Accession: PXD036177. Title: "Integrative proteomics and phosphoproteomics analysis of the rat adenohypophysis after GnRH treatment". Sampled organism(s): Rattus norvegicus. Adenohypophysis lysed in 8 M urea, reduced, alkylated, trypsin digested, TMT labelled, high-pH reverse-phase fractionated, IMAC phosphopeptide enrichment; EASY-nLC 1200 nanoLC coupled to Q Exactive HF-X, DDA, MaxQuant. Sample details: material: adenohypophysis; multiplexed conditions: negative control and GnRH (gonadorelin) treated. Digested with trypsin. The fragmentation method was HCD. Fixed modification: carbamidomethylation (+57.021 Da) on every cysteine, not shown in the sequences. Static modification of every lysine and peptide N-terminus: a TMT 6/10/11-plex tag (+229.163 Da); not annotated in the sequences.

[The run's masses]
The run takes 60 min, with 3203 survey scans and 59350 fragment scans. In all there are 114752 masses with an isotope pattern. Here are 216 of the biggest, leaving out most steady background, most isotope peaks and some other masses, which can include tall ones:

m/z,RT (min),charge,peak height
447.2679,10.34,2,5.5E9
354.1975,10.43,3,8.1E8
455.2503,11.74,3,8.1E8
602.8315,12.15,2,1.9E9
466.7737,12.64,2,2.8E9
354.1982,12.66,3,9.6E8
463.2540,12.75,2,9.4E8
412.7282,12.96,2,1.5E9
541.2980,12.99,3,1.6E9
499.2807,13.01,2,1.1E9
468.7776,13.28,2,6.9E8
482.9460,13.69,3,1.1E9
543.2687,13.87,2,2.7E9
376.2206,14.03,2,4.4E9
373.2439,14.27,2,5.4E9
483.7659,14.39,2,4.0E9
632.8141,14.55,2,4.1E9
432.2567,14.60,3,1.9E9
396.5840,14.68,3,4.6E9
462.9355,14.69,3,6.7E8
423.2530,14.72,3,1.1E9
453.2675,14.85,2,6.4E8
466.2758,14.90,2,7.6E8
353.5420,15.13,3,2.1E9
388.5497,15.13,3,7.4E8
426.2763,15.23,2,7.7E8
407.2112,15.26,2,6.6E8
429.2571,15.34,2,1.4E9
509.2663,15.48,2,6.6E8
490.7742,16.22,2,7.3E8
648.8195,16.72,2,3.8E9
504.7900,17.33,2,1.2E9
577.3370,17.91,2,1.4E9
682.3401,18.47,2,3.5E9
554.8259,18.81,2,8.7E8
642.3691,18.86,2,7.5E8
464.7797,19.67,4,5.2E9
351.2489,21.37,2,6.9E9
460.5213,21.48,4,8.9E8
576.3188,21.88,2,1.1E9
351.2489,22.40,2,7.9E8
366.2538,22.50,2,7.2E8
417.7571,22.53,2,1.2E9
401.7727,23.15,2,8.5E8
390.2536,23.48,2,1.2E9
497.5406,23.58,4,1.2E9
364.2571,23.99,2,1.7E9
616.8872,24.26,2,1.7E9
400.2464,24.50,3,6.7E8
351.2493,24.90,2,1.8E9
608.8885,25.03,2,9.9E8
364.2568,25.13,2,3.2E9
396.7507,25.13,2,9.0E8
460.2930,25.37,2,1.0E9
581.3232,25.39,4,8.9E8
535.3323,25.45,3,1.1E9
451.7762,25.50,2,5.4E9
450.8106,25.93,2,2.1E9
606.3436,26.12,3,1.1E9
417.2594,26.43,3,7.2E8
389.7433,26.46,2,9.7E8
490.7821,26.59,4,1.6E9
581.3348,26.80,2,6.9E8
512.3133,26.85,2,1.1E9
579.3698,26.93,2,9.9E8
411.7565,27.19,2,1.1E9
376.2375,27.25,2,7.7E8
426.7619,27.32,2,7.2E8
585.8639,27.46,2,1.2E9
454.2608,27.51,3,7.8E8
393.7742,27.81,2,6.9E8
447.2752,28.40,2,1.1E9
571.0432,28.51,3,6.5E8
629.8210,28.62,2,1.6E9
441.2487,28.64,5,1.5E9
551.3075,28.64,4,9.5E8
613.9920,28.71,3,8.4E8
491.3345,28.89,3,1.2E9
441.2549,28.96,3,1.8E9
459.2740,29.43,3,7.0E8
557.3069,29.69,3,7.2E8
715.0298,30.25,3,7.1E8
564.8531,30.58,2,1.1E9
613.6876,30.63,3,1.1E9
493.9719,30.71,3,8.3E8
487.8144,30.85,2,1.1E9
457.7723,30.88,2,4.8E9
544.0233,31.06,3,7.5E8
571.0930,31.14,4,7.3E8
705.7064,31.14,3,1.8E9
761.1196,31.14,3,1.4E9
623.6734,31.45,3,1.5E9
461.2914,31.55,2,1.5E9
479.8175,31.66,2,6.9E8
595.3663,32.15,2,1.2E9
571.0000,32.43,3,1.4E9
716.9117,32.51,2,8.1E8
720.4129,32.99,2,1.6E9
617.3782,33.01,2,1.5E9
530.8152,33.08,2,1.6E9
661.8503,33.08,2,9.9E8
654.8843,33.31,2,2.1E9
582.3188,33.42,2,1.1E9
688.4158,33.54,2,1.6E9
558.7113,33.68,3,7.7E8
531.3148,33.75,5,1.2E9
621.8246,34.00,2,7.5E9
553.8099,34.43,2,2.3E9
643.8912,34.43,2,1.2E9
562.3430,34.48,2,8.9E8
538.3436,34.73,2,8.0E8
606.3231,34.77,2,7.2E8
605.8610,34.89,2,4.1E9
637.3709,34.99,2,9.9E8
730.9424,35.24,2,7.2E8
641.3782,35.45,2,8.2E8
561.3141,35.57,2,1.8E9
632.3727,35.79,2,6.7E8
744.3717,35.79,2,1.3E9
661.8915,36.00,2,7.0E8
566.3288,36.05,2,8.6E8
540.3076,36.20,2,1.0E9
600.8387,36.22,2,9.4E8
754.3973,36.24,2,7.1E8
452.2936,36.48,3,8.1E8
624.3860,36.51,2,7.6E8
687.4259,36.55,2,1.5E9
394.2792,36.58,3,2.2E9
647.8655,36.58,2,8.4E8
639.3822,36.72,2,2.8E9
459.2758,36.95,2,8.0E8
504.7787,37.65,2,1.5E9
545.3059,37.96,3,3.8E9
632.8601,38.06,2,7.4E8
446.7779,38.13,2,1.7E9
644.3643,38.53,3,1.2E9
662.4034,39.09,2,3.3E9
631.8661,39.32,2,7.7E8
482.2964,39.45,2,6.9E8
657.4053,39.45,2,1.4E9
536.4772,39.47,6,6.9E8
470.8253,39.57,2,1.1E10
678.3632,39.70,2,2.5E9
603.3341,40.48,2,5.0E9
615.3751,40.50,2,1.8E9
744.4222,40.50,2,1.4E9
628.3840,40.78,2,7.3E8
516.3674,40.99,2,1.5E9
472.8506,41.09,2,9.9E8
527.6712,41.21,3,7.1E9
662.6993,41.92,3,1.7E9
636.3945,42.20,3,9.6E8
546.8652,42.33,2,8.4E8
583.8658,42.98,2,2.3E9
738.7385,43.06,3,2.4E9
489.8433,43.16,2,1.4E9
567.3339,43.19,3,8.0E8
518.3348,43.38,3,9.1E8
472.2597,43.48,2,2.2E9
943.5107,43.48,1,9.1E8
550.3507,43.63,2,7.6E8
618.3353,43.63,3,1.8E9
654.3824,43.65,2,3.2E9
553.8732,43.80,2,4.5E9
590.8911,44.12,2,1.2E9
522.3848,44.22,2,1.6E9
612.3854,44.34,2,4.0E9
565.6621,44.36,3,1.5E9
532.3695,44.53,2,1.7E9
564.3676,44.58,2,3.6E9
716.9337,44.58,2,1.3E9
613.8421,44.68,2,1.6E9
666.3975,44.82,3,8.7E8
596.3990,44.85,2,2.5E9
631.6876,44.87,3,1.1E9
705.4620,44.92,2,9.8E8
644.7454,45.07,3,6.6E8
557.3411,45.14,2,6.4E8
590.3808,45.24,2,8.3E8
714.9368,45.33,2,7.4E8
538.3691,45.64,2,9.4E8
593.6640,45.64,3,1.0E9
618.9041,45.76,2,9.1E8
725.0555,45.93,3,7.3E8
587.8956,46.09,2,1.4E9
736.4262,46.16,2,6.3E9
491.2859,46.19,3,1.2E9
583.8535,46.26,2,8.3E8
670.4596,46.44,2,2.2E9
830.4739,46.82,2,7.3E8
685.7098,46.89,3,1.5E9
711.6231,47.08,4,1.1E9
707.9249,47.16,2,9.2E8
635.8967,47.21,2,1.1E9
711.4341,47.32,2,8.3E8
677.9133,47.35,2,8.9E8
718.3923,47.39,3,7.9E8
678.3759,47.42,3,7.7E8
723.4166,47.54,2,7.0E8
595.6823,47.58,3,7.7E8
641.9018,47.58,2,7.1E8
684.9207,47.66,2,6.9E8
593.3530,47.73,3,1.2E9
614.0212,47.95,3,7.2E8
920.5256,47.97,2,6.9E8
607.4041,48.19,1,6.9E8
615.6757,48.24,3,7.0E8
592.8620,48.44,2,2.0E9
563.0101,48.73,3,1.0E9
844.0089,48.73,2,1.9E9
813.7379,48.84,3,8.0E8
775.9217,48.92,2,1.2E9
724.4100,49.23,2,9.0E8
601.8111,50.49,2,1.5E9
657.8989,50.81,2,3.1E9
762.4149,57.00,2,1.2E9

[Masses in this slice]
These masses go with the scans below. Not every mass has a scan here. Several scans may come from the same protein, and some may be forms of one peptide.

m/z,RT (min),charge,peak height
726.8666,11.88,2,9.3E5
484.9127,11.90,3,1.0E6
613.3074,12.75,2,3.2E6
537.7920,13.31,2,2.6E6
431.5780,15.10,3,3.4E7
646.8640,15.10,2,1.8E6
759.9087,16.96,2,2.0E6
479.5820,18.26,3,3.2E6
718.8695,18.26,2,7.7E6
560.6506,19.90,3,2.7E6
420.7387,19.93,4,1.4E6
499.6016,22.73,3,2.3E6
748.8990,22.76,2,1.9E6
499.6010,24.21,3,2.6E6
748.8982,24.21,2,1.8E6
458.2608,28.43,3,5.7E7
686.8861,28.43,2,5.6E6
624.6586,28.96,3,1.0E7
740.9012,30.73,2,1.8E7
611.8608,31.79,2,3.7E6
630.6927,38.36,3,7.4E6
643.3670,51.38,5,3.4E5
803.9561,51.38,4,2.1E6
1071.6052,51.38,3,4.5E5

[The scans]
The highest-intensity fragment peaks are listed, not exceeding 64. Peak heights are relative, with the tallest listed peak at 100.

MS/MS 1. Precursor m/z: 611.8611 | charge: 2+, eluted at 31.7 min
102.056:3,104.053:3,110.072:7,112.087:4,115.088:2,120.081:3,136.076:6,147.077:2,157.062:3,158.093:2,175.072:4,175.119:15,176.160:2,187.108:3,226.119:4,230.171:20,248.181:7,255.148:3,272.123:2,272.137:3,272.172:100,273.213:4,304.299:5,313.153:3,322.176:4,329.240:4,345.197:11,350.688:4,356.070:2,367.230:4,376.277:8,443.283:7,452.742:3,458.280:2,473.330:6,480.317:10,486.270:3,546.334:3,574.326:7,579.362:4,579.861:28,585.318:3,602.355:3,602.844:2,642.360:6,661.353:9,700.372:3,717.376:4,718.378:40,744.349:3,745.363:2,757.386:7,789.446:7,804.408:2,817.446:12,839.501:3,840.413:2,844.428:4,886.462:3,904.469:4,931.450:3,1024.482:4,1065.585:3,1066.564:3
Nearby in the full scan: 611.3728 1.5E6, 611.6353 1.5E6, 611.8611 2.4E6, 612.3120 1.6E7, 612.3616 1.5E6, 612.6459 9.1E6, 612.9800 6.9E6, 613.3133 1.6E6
Fragment annotation: no assignments
Peptide call: no peptide assigned

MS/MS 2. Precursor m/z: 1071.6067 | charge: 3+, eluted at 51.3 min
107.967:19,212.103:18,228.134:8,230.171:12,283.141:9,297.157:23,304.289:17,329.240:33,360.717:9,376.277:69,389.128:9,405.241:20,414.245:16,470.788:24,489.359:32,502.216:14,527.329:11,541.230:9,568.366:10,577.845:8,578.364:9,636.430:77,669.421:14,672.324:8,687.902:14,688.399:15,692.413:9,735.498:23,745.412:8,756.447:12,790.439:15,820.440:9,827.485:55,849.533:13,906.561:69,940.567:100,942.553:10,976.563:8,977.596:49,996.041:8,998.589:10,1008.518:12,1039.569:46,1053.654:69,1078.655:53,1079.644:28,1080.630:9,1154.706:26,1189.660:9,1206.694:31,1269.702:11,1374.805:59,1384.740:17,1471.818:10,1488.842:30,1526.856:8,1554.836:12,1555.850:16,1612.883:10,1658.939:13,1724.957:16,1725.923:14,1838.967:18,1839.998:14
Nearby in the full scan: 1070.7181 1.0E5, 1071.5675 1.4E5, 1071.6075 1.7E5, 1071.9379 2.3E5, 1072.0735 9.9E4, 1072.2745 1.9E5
Fragment annotation: 212.103 is int NP, 228.134 is int IN, 230.171 is tag ion, 283.141 is int NPA, 297.157 is int PAQ, 329.240 is b(1), 376.277 is y(1), 389.128 is int TN(+0.98)DG, 489.359 is y(2), 568.366 is b(4), 636.430 is y(3), 669.421 is b(5), 687.902 is y(11)++, 688.399 is y(11)++ M+1, 735.498 is y(4), 756.447 is b(6), 827.485 is b(7), 849.533 is y(5), 906.561 is y(6), 940.567 is b(8), 977.596 is y(7), 1053.654 is b(9), 1078.655 is y(8), 1154.706 is b(10), 1189.660 is y(9)-NH3, 1206.694 is y(9), 1374.805 is y(11), 1384.740 is b(12), 1471.818 is y(12)-NH3, 1488.842 is y(12), 1526.856 is a(14), 1554.836 is b(14), 1555.850 is b(14) M+1, 1658.939 is y(14), 1724.957 is b(16)
Peptide call: VPAATSAIITN(+0.98)DGIGINPAQTAGNVFLK (confidence 0.95)
Protein: Ubiquitin-fold modifier 1 (Ufm1, Q5BJP3)

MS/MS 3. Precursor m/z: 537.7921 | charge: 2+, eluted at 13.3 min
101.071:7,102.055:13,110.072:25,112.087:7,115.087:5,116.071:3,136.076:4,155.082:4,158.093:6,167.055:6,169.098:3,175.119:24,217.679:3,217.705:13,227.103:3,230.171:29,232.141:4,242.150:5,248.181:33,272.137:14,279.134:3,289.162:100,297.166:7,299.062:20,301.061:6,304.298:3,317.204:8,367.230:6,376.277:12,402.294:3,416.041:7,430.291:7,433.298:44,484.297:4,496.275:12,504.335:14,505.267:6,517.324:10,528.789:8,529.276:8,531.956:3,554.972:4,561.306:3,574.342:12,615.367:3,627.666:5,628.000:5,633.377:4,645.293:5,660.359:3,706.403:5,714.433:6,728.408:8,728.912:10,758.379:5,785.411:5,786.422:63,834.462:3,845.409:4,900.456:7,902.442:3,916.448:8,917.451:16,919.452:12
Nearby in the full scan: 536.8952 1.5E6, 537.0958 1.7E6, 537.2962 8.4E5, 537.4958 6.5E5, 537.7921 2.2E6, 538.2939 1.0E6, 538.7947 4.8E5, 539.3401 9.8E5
Fragment annotation: 112.087 is immonium R-NH3, 158.093 is y(1)-NH3, 175.119 is y(1), 230.171 is tag ion, 272.137 is y(2)-NH3, 289.162 is y(2), 317.204 is b(1), 402.294 is a(2), 430.291 is b(2), 517.324 is b(3), 528.789 is parent-H2O++, 529.276 is parent-NH3++, 574.342 is b(4), 645.293 is y(6), 758.379 is y(7), 786.422 is b(6), 900.456 is b(7)
Peptide call: SLSGPDNR (confidence 0.95)
Protein: EWS RNA-binding protein 1 (Ewsr1, A0A140UHY3)

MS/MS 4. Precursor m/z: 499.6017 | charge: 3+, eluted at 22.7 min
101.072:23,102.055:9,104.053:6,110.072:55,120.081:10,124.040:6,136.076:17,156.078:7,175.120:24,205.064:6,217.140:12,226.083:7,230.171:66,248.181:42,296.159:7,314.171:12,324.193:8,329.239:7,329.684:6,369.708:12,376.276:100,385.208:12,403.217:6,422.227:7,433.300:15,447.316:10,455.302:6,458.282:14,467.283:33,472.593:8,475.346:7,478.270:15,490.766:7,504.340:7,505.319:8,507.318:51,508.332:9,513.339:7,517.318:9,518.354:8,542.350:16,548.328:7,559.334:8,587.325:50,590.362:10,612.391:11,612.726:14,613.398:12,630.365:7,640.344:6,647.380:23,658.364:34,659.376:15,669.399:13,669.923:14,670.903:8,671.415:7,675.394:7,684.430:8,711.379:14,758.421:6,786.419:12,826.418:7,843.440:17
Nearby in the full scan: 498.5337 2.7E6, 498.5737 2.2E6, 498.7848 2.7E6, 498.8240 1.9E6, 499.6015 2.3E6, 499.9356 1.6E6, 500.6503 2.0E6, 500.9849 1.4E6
Fragment annotation: 101.072 is immonium Q, 102.055 is immonium E, 104.053 is immonium M, 230.171 is tag ion, 329.239 is b(1), 376.276 is y(1), 458.282 is b(2), 478.270 is parent-CH4SO+++, 507.318 is y(2), 559.334 is a(3), 587.325 is b(3), 630.365 is a(4), 640.344 is b(4)-H2O, 647.380 is y(4)-CH4SO, 658.364 is b(4), 711.379 is y(4), 758.421 is a(5), 786.419 is b(5), 826.418 is b(6)-NH3, 843.440 is b(6)
Peptide call: VEEAQGM(+15.99)MK (confidence 0.98)
Protein: Luc7-like protein (Luc7l3, D3ZFB2)

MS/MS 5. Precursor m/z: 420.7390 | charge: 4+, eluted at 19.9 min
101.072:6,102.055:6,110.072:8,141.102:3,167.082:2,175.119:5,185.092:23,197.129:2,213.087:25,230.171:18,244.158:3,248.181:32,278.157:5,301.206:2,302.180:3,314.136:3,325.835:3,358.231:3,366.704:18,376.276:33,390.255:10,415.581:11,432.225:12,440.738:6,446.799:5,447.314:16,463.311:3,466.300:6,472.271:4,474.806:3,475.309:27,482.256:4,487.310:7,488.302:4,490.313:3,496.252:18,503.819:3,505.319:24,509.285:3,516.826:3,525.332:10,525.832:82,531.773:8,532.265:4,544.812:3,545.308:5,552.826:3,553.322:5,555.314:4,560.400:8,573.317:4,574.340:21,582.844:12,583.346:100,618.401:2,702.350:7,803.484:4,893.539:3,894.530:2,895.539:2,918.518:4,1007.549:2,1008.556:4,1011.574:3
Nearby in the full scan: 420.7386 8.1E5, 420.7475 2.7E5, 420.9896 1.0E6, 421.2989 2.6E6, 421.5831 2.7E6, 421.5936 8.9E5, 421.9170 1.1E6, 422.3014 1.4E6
Fragment annotation: 101.072 is immonium Q, 102.055 is immonium E, 110.072 is immonium H, 230.171 is tag ion, 244.158 is y(2)-H2O++, 302.180 is b(3)++, 366.704 is b(4)++, 376.276 is y(1), 432.225 is b(5)++, 466.300 is b(2), 487.310 is y(2)-H2O, 496.252 is b(6)++, 505.319 is y(2), 531.773 is b(7)++, 618.401 is y(3)
Peptide call: VHHEMQALEK (confidence 0.99)
Protein: Mediator of RNA polymerase II transcription subunit 4 (Med4, Q561Q8)

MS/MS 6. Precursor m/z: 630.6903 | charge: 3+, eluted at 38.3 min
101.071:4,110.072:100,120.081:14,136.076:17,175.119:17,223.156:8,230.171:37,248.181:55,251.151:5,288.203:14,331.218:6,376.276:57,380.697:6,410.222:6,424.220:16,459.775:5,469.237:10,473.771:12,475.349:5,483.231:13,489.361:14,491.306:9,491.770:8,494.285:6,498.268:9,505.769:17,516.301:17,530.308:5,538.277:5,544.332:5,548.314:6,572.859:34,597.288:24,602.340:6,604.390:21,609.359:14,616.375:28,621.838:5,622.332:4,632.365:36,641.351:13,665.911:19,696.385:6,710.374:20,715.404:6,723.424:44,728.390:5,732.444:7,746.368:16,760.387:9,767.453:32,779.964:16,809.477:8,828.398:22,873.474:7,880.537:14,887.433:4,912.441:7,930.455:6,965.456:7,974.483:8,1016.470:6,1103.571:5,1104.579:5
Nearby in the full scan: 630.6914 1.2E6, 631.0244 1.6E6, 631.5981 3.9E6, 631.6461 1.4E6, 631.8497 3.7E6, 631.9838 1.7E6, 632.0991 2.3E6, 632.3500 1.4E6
Fragment annotation: 101.071 is immonium Q, 110.072 is immonium H, 136.076 is immonium Y, 230.171 is tag ion, 331.218 is b(1), 376.276 is y(1), 491.306 is y(2), 505.769 is b(7)++, 516.301 is b(3), 604.390 is y(3), 609.359 is parent-CH4SO+++, 696.385 is b(5)-CH4SO, 760.387 is b(5), 767.453 is y(4), 809.477 is b(6)-CH4SO, 873.474 is b(6), 880.537 is y(5)
Peptide call: TGQPM(+15.99)IHIYLDK (confidence 0.99)
Protein: EWS RNA-binding protein 1 (Ewsr1, A0A140UHY3)

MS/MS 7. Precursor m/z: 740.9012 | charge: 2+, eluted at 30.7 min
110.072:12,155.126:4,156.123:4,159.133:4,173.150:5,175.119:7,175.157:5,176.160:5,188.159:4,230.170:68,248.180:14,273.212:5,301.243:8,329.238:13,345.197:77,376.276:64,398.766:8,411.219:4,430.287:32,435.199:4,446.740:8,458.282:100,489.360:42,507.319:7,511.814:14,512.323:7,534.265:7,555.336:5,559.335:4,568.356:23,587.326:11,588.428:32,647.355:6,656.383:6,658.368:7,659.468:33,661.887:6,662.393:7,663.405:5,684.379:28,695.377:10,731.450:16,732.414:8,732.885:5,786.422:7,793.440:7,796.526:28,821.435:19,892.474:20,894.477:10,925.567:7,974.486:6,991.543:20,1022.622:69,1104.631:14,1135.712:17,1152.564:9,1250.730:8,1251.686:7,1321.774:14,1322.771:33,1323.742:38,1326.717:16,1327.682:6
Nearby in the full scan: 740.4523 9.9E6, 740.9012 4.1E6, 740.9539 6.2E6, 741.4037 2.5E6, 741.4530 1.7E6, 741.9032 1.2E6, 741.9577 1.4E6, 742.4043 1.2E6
Relative to scan 4, this peptide measures about 16.00 Da lighter. Shared peaks include that scan's b(1), b(2), b(3), b(4), b(5), y(1) and y(2). Moved by the same mass: that scan's y(4) to 695.377.
Fragment annotation: 230.170 is tag ion, 301.243 is a(1), 329.238 is b(1), 376.276 is y(1), 430.287 is a(2), 458.282 is b(2), 507.319 is y(2), 559.335 is a(3), 587.326 is b(3), 658.368 is b(4), 695.377 is y(4), 786.422 is b(5), 894.477 is y(6), 974.486 is b(7), 1152.564 is y(8)
Peptide call: VEEAQGMMK (confidence 0.99)
Protein: Luc7-like protein (Luc7l3, D3ZFB2)
Likely also present: DLPEHAVLK/2 at m/z 740.45, with 489.360 is y(2), 555.336 is b(3), 588.428 is y(3), 659.468 is y(4), 684.379 is b(4), 796.526 is y(5), 821.435 is b(5), 892.474 is b(6), 925.567 is y(6), 991.543 is b(7), 1022.622 is y(7), 1104.631 is b(8), 1135.712 is y(8)

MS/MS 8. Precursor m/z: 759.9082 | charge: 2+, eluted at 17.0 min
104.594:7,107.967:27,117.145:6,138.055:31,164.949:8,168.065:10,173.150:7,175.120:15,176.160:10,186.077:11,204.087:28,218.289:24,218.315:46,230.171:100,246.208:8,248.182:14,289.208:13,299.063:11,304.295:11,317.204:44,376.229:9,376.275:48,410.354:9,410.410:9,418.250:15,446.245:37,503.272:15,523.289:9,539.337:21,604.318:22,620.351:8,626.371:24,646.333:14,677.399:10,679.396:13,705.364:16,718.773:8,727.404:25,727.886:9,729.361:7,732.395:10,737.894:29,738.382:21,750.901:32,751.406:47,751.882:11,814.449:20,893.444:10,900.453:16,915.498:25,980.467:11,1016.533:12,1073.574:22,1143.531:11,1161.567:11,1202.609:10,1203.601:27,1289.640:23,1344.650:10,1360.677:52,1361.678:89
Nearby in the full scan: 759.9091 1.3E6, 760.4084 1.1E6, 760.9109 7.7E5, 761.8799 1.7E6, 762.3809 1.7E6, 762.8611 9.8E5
Fragment annotation: 230.171 is tag ion, 289.208 is a(1), 317.204 is b(1), 376.275 is y(1), 418.250 is a(2), 446.245 is b(2), 503.272 is b(3), 539.337 is y(2), 604.318 is b(4), 626.371 is y(3), 705.364 is b(5), 750.901 is parent-H2O++, 751.406 is parent-NH3++, 814.449 is y(5), 893.444 is b(7), 915.498 is y(6), 980.467 is b(8), 1016.533 is y(7), 1073.574 is y(8), 1143.531 is b(9), 1202.609 is y(9)
Peptide call: SEGTTSTSYK (confidence 0.99)
Protein: Palmitoyltransferase ZDHHC5 (Zdhhc5, Q2THW7)

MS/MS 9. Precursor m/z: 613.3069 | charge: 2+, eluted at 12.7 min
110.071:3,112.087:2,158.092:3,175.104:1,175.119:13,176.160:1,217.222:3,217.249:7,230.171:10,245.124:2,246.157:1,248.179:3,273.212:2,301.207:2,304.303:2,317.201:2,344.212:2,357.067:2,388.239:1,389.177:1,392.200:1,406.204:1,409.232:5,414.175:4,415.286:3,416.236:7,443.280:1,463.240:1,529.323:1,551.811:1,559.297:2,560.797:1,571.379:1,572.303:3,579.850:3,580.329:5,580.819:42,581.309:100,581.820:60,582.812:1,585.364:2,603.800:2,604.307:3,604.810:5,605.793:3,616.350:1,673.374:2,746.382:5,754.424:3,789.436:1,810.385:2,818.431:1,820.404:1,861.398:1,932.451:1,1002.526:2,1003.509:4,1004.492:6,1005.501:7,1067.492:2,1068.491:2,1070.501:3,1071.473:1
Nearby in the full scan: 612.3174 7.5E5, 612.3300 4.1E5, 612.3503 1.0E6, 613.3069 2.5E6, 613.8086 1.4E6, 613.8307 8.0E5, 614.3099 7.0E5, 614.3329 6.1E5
Fragment annotation: 112.087 is immonium R-NH3, 158.092 is y(1)-NH3, 175.119 is y(1), 230.171 is tag ion, 245.124 is y(2)-NH3, 273.212 is a(1), 301.207 is b(1), 388.239 is a(2), 389.177 is y(4)-NH3, 406.204 is y(4), 416.236 is b(2), 529.323 is b(3), 581.309 is parent-CH4SO++, 604.307 is parent-H2O++, 616.350 is b(4), 673.374 is b(5), 746.382 is y(8)-CH4SO, 810.385 is y(8), 820.404 is b(6)
Peptide call: ADLSGM(+15.99)SGSR (confidence 0.90)
Protein: Leukocyte elastase inhibitor A (Serpinb1a, Q4G075)

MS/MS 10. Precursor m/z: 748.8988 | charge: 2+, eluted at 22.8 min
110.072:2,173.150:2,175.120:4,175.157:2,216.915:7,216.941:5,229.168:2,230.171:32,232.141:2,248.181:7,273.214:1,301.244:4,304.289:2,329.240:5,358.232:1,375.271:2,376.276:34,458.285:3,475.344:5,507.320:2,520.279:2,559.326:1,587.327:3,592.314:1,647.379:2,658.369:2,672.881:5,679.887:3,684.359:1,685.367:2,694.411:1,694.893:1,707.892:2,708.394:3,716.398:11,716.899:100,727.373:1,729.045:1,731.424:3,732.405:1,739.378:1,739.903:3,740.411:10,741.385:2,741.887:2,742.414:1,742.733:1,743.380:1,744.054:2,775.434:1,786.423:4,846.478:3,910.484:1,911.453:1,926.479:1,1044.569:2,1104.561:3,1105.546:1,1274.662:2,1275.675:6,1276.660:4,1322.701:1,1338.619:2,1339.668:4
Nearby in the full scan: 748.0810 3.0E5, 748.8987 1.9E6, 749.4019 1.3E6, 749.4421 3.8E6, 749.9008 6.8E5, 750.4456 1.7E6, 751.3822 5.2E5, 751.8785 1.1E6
Same neutral mass as scan 4, in a different charge state and at about the same time. Recurring here: that scan's b(1), b(2), b(3), b(4), b(5), y(1) and y(2).
Fragment annotation: 230.171 is tag ion, 301.244 is a(1), 329.240 is b(1), 376.276 is y(1), 458.285 is b(2), 507.320 is y(2), 559.326 is a(3), 587.327 is b(3), 647.379 is y(4)-CH4SO, 658.369 is b(4), 716.899 is parent-CH4SO++, 739.903 is parent-H2O++, 775.434 is y(5)-CH4SO, 786.423 is b(5), 846.478 is y(6)-CH4SO, 910.484 is y(6), 926.479 is b(7)-CH4SO, 1104.561 is y(8)-CH4SO
Peptide call: VEEAQGM(+15.99)MK (confidence 0.95)
Protein: Luc7-like protein (Luc7l3, D3ZFB2)

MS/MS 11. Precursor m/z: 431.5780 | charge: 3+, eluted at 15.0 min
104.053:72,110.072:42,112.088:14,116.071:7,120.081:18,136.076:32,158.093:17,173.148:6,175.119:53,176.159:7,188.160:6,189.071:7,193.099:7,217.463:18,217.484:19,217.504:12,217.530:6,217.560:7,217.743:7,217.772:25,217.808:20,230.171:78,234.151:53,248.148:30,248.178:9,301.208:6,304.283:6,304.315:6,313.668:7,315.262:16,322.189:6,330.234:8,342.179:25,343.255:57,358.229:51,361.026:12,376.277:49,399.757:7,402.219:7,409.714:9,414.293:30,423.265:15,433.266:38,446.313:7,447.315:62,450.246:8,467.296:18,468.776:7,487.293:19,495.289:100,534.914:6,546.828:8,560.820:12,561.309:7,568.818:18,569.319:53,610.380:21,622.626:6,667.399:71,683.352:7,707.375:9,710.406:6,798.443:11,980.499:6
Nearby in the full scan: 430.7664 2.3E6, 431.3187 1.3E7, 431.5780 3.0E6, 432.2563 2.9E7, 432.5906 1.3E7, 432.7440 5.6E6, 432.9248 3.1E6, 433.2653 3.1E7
Fragment annotation: 104.053 is immonium M, 110.072 is immonium H, 136.076 is immonium Y, 189.071 is int MG, 230.171 is tag ion, 248.148 is b(2)++, 313.668 is b(3)++, 330.234 is a(1), 342.179 is b(4)++, 358.229 is b(1), 376.277 is y(1), 447.315 is y(2), 467.296 is a(2), 495.289 is b(2), 610.380 is y(3), 667.399 is y(4), 683.352 is b(4), 798.443 is y(5)
Peptide call: QHMGYAK (confidence 0.99)
Protein: Luc7-like protein (Luc7l3, D3ZFB2)

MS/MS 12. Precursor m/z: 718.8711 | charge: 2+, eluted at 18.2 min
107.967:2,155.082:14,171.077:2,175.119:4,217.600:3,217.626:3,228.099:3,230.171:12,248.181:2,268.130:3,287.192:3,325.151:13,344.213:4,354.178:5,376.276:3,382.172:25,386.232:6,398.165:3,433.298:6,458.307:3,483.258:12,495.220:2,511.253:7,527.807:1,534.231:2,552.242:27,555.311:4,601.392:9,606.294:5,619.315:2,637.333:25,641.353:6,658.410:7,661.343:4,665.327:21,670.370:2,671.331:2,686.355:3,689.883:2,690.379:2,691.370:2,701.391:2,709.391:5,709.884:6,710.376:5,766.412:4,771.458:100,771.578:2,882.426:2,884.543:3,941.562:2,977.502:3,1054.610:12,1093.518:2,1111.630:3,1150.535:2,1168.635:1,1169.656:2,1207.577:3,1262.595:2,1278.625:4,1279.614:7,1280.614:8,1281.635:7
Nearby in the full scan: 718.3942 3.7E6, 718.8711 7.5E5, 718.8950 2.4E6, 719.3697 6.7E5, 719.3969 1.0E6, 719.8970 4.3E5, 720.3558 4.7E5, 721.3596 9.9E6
Fragment annotation: 175.119 is y(1), 230.171 is tag ion, 287.192 is b(1), 344.213 is b(2), 555.311 is b(5), 671.331 is y(7), 691.370 is b(7)-H2O, 709.391 is b(7), 766.412 is b(8), 882.426 is y(10), 977.502 is b(11), 1093.518 is y(13), 1150.535 is y(14)
Peptide call: GGPGGPGGPGGPMGR (confidence 0.90)
Protein: EWS RNA-binding protein 1 (Ewsr1, A0A140UHY3)

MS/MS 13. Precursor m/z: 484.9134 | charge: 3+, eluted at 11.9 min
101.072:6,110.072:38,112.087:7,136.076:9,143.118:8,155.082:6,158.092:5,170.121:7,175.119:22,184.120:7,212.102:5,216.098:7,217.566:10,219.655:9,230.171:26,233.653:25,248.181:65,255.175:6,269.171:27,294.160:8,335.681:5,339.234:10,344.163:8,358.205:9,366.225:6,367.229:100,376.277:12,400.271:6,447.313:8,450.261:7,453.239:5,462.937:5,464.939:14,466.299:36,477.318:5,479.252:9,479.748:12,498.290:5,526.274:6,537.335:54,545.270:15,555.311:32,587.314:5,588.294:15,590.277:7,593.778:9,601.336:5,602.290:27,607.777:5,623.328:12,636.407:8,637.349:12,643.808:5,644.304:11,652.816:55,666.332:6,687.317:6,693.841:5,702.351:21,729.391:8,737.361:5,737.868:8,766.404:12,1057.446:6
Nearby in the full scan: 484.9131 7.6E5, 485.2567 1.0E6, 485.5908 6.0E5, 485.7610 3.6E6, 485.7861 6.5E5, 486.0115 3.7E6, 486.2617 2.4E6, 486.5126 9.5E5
Against scan 12, this peptide measures about 15.99 Da heavier. Recurring here: scan 12's b(5), b(8) and y(1). Shifted by that mass: scan 12's y(7) to 687.317.
Fragment annotation: 112.087 is immonium R-NH3, 158.092 is y(1)-NH3, 175.119 is y(1), 230.171 is tag ion, 344.163 is y(7)++, 498.290 is b(4), 526.274 is y(6)-CH4SO, 555.311 is b(5), 590.277 is y(6), 623.328 is y(7)-CH4SO, 687.317 is y(7), 766.404 is b(8)
Peptide call: GGPGGPGGPGGPM(+15.99)GR (confidence 0.90)
Protein: EWS RNA-binding protein 1 (Ewsr1, A0A140UHY3)

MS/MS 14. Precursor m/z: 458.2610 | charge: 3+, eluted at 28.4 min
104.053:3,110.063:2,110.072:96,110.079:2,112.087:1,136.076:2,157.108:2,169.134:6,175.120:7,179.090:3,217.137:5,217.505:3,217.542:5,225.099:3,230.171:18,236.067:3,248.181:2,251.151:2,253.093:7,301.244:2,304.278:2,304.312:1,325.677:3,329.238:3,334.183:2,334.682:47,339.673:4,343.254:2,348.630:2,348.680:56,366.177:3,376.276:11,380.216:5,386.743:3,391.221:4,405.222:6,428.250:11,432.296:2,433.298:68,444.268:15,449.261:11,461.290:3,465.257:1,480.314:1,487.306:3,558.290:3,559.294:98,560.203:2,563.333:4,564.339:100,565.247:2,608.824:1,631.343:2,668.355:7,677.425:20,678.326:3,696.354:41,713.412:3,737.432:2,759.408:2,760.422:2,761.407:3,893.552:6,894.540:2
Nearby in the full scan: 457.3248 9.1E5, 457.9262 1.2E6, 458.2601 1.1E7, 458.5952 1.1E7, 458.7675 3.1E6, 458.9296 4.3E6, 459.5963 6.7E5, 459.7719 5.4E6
Fragment annotation: 104.053 is immonium M, 110.072 is immonium H, 225.099 is int DH-CO, 230.171 is tag ion, 251.151 is int HL, 253.093 is int DH, 301.244 is a(1), 329.238 is b(1), 339.673 is b(4)-H2O++, 348.680 is b(4)++, 366.177 is int DHL, 376.276 is y(1), 405.222 is b(5)++, 433.298 is y(2), 444.268 is b(2), 465.257 is y(6)++, 559.294 is b(3), 564.339 is y(3), 668.355 is a(4), 677.425 is y(4), 696.354 is b(4)
Peptide call: VDDHLMGK (confidence 0.99)
Protein: Luc7-like protein (Luc7l3, D3ZFB2)

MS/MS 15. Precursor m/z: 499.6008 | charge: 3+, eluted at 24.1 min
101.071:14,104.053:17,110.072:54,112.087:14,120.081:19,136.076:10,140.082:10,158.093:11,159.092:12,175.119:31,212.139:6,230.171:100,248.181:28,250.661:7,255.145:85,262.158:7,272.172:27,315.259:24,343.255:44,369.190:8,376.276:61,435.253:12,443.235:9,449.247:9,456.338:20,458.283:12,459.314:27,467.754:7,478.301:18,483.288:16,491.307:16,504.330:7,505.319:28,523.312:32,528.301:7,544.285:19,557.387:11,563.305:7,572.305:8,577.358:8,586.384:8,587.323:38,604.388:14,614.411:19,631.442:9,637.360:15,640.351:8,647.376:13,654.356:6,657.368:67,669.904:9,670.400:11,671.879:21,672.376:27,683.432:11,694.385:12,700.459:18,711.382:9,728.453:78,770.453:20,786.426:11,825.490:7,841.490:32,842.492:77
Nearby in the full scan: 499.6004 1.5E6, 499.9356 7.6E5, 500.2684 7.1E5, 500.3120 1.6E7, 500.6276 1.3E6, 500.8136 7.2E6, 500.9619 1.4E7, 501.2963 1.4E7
Same neutral mass as scan 10, at another charge. A modification may sit on another residue here, which would move the fragments between the two sites. Shared peaks include scan 10's b(2), b(3), b(5) and y(1).
Fragment annotation: 101.071 is immonium Q, 104.053 is immonium M, 230.171 is tag ion, 262.158 is y(2)++, 376.276 is y(1), 458.283 is b(2), 459.314 is y(2)-CH4SO, 523.312 is y(2), 587.323 is b(3), 640.351 is b(4)-H2O, 647.376 is y(4)-CH4SO, 654.356 is y(3), 711.382 is y(4), 786.426 is b(5)
Peptide call: VEEAQGMM(+15.99)K (confidence 0.90)
Protein: Luc7-like protein (Luc7l3, D3ZFB2)
Likely also present: ILTGNPR/2 at m/z 500.31, with 175.119 is y(1), 272.172 is y(2), 443.235 is y(4), 456.338 is b(2), 544.285 is y(5), 557.387 is b(3), 614.411 is b(4), 657.368 is y(6), 728.453 is b(5)

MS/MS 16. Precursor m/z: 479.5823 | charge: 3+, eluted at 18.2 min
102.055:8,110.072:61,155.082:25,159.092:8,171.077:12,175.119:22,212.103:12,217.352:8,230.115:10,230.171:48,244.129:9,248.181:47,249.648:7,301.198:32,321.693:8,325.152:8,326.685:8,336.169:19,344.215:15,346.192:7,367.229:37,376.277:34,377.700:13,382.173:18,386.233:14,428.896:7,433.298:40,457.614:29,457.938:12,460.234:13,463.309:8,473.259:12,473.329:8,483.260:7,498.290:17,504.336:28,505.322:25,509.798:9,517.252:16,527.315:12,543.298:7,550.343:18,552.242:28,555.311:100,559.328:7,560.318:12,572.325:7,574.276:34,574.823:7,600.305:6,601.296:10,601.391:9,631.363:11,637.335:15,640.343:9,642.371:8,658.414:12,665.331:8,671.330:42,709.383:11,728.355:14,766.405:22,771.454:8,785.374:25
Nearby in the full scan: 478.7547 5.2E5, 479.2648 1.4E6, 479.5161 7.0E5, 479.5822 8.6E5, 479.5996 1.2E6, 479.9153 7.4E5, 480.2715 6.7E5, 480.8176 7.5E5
Same neutral mass as scan 12, in a different charge state and at about the same time. The peaks in common include that scan's b(2), b(5), b(7), b(8), y(1) and y(7).
Fragment annotation: 175.119 is y(1), 212.103 is int GPG, 230.171 is tag ion, 336.169 is y(7)++, 344.215 is b(2), 460.234 is y(4), 498.290 is b(4), 517.252 is y(5), 527.315 is a(5), 555.311 is b(5), 574.276 is y(6), 671.330 is y(7), 709.383 is b(7), 728.355 is y(8), 766.405 is b(8), 785.374 is y(9)
Peptide call: GGPGGPGGPGGPMGR (confidence 0.99)
Protein: EWS RNA-binding protein 1 (Ewsr1, A0A140UHY3)

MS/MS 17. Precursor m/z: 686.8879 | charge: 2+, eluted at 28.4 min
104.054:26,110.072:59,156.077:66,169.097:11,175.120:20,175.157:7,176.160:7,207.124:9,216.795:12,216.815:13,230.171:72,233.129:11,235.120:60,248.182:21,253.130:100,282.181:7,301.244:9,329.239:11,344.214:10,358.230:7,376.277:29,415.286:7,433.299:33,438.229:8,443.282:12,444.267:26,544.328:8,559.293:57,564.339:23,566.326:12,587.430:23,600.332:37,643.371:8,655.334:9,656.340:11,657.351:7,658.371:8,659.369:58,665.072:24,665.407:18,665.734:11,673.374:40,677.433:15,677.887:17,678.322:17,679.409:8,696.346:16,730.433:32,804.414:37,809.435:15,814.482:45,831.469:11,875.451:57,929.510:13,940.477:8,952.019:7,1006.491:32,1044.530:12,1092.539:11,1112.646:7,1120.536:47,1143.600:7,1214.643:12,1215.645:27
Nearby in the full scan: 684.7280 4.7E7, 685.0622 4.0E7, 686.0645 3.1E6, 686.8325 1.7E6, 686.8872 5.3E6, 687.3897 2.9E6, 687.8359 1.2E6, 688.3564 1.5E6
Same neutral mass as scan 14, in a different charge state and at about the same time. The peaks in common include that scan's b(1), b(2), b(3), b(4), y(1), y(2) and y(3).
Fragment annotation: 104.054 is immonium M, 110.072 is immonium H, 230.171 is tag ion, 301.244 is a(1), 329.239 is b(1), 376.277 is y(1), 415.286 is y(2)-H2O, 433.299 is y(2), 444.267 is b(2), 559.293 is b(3), 564.339 is y(3), 677.887 is parent-H2O++, 696.346 is b(4), 809.435 is b(5), 814.482 is y(5), 929.510 is y(6), 940.477 is b(6), 1044.530 is y(7)
Peptide call: VDDHLMGK (confidence 0.99)
Protein: Luc7-like protein (Luc7l3, D3ZFB2)

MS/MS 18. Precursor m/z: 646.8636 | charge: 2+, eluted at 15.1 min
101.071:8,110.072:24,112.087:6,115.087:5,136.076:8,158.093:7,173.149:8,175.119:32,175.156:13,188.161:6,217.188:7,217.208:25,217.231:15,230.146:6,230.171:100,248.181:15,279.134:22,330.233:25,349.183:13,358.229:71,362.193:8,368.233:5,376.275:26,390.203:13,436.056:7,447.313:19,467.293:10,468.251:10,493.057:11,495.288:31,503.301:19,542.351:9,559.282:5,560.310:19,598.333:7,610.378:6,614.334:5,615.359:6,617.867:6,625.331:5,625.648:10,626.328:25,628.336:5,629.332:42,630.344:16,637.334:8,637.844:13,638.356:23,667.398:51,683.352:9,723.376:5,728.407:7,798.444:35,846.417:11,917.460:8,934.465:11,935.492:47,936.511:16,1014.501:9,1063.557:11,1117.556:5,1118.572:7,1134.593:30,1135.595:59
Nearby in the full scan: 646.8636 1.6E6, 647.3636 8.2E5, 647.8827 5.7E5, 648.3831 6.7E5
Same neutral mass as scan 11, at another charge and at about the same time. The peaks in common include scan 11's b(1), b(2), b(4), y(1), y(2), y(3), y(4) and y(5).
Fragment annotation: 101.071 is immonium Q, 110.072 is immonium H, 136.076 is immonium Y, 230.171 is tag ion, 330.233 is a(1), 358.229 is b(1), 376.275 is y(1), 447.313 is y(2), 467.293 is a(2), 468.251 is y(6)++, 495.288 is b(2), 598.333 is a(3), 610.378 is y(3), 626.328 is b(3), 638.356 is parent-NH3++, 667.398 is y(4), 683.352 is b(4), 798.444 is y(5), 846.417 is b(5), 917.460 is b(6), 935.492 is y(6)
Peptide call: QHMGYAK (confidence 0.99)
Protein: Luc7-like protein (Luc7l3, D3ZFB2)

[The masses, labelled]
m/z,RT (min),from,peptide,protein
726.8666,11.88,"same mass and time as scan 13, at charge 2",GGPGGPGGPGGPM(+15.99)GR,Ewsr1
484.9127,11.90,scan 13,GGPGGPGGPGGPM(+15.99)GR,Ewsr1
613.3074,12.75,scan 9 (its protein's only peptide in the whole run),ADLSGM(+15.99)SGSR,Serpinb1a (rests on one peptide)
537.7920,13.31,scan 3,SLSGPDNR,Ewsr1
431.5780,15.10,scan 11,QHMGYAK,Luc7l3
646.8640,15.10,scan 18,QHMGYAK,Luc7l3
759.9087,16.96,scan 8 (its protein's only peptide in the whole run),SEGTTSTSYK,Zdhhc5 (rests on one peptide)
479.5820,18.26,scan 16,GGPGGPGGPGGPMGR,Ewsr1
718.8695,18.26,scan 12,GGPGGPGGPGGPMGR,Ewsr1
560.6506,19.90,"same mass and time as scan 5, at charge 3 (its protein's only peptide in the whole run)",VHHEMQALEK,Med4 (rests on one peptide)
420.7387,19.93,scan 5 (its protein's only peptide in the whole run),VHHEMQALEK,Med4 (rests on one peptide)
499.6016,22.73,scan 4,VEEAQGM(+15.99)MK,Luc7l3
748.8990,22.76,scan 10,VEEAQGM(+15.99)MK,Luc7l3
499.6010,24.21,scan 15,VEEAQGMM(+15.99)K,Luc7l3
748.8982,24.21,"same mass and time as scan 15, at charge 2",VEEAQGMM(+15.99)K,Luc7l3
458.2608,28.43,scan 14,VDDHLMGK,Luc7l3
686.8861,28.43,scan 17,VDDHLMGK,Luc7l3
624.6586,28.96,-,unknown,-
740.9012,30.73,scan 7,VEEAQGMMK,Luc7l3
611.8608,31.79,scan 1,unknown,-
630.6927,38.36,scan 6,TGQPM(+15.99)IHIYLDK,Ewsr1
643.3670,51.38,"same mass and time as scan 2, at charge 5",VPAATSAIITN(+0.98)DGIGINPAQTAGNVFLK,Ufm1
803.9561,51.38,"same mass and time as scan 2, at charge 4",VPAATSAIITN(+0.98)DGIGINPAQTAGNVFLK,Ufm1
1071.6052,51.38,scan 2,VPAATSAIITN(+0.98)DGIGINPAQTAGNVFLK,Ufm1

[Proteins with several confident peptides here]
- Scans 3, 6, 12, 13 and 16: 3 peptides of EWS RNA-binding protein 1 (Ewsr1, A0A140UHY3). These scans cover residues 299-306, 399-410 and 478-492 of its 662 residues.
- Scans 4, 7, 10, 11, 14, 15, 17 and 18: 3 peptides of Luc7-like protein (Luc7l3, D3ZFB2). These scans cover residues 152-160 and 208-222 of its 491 residues.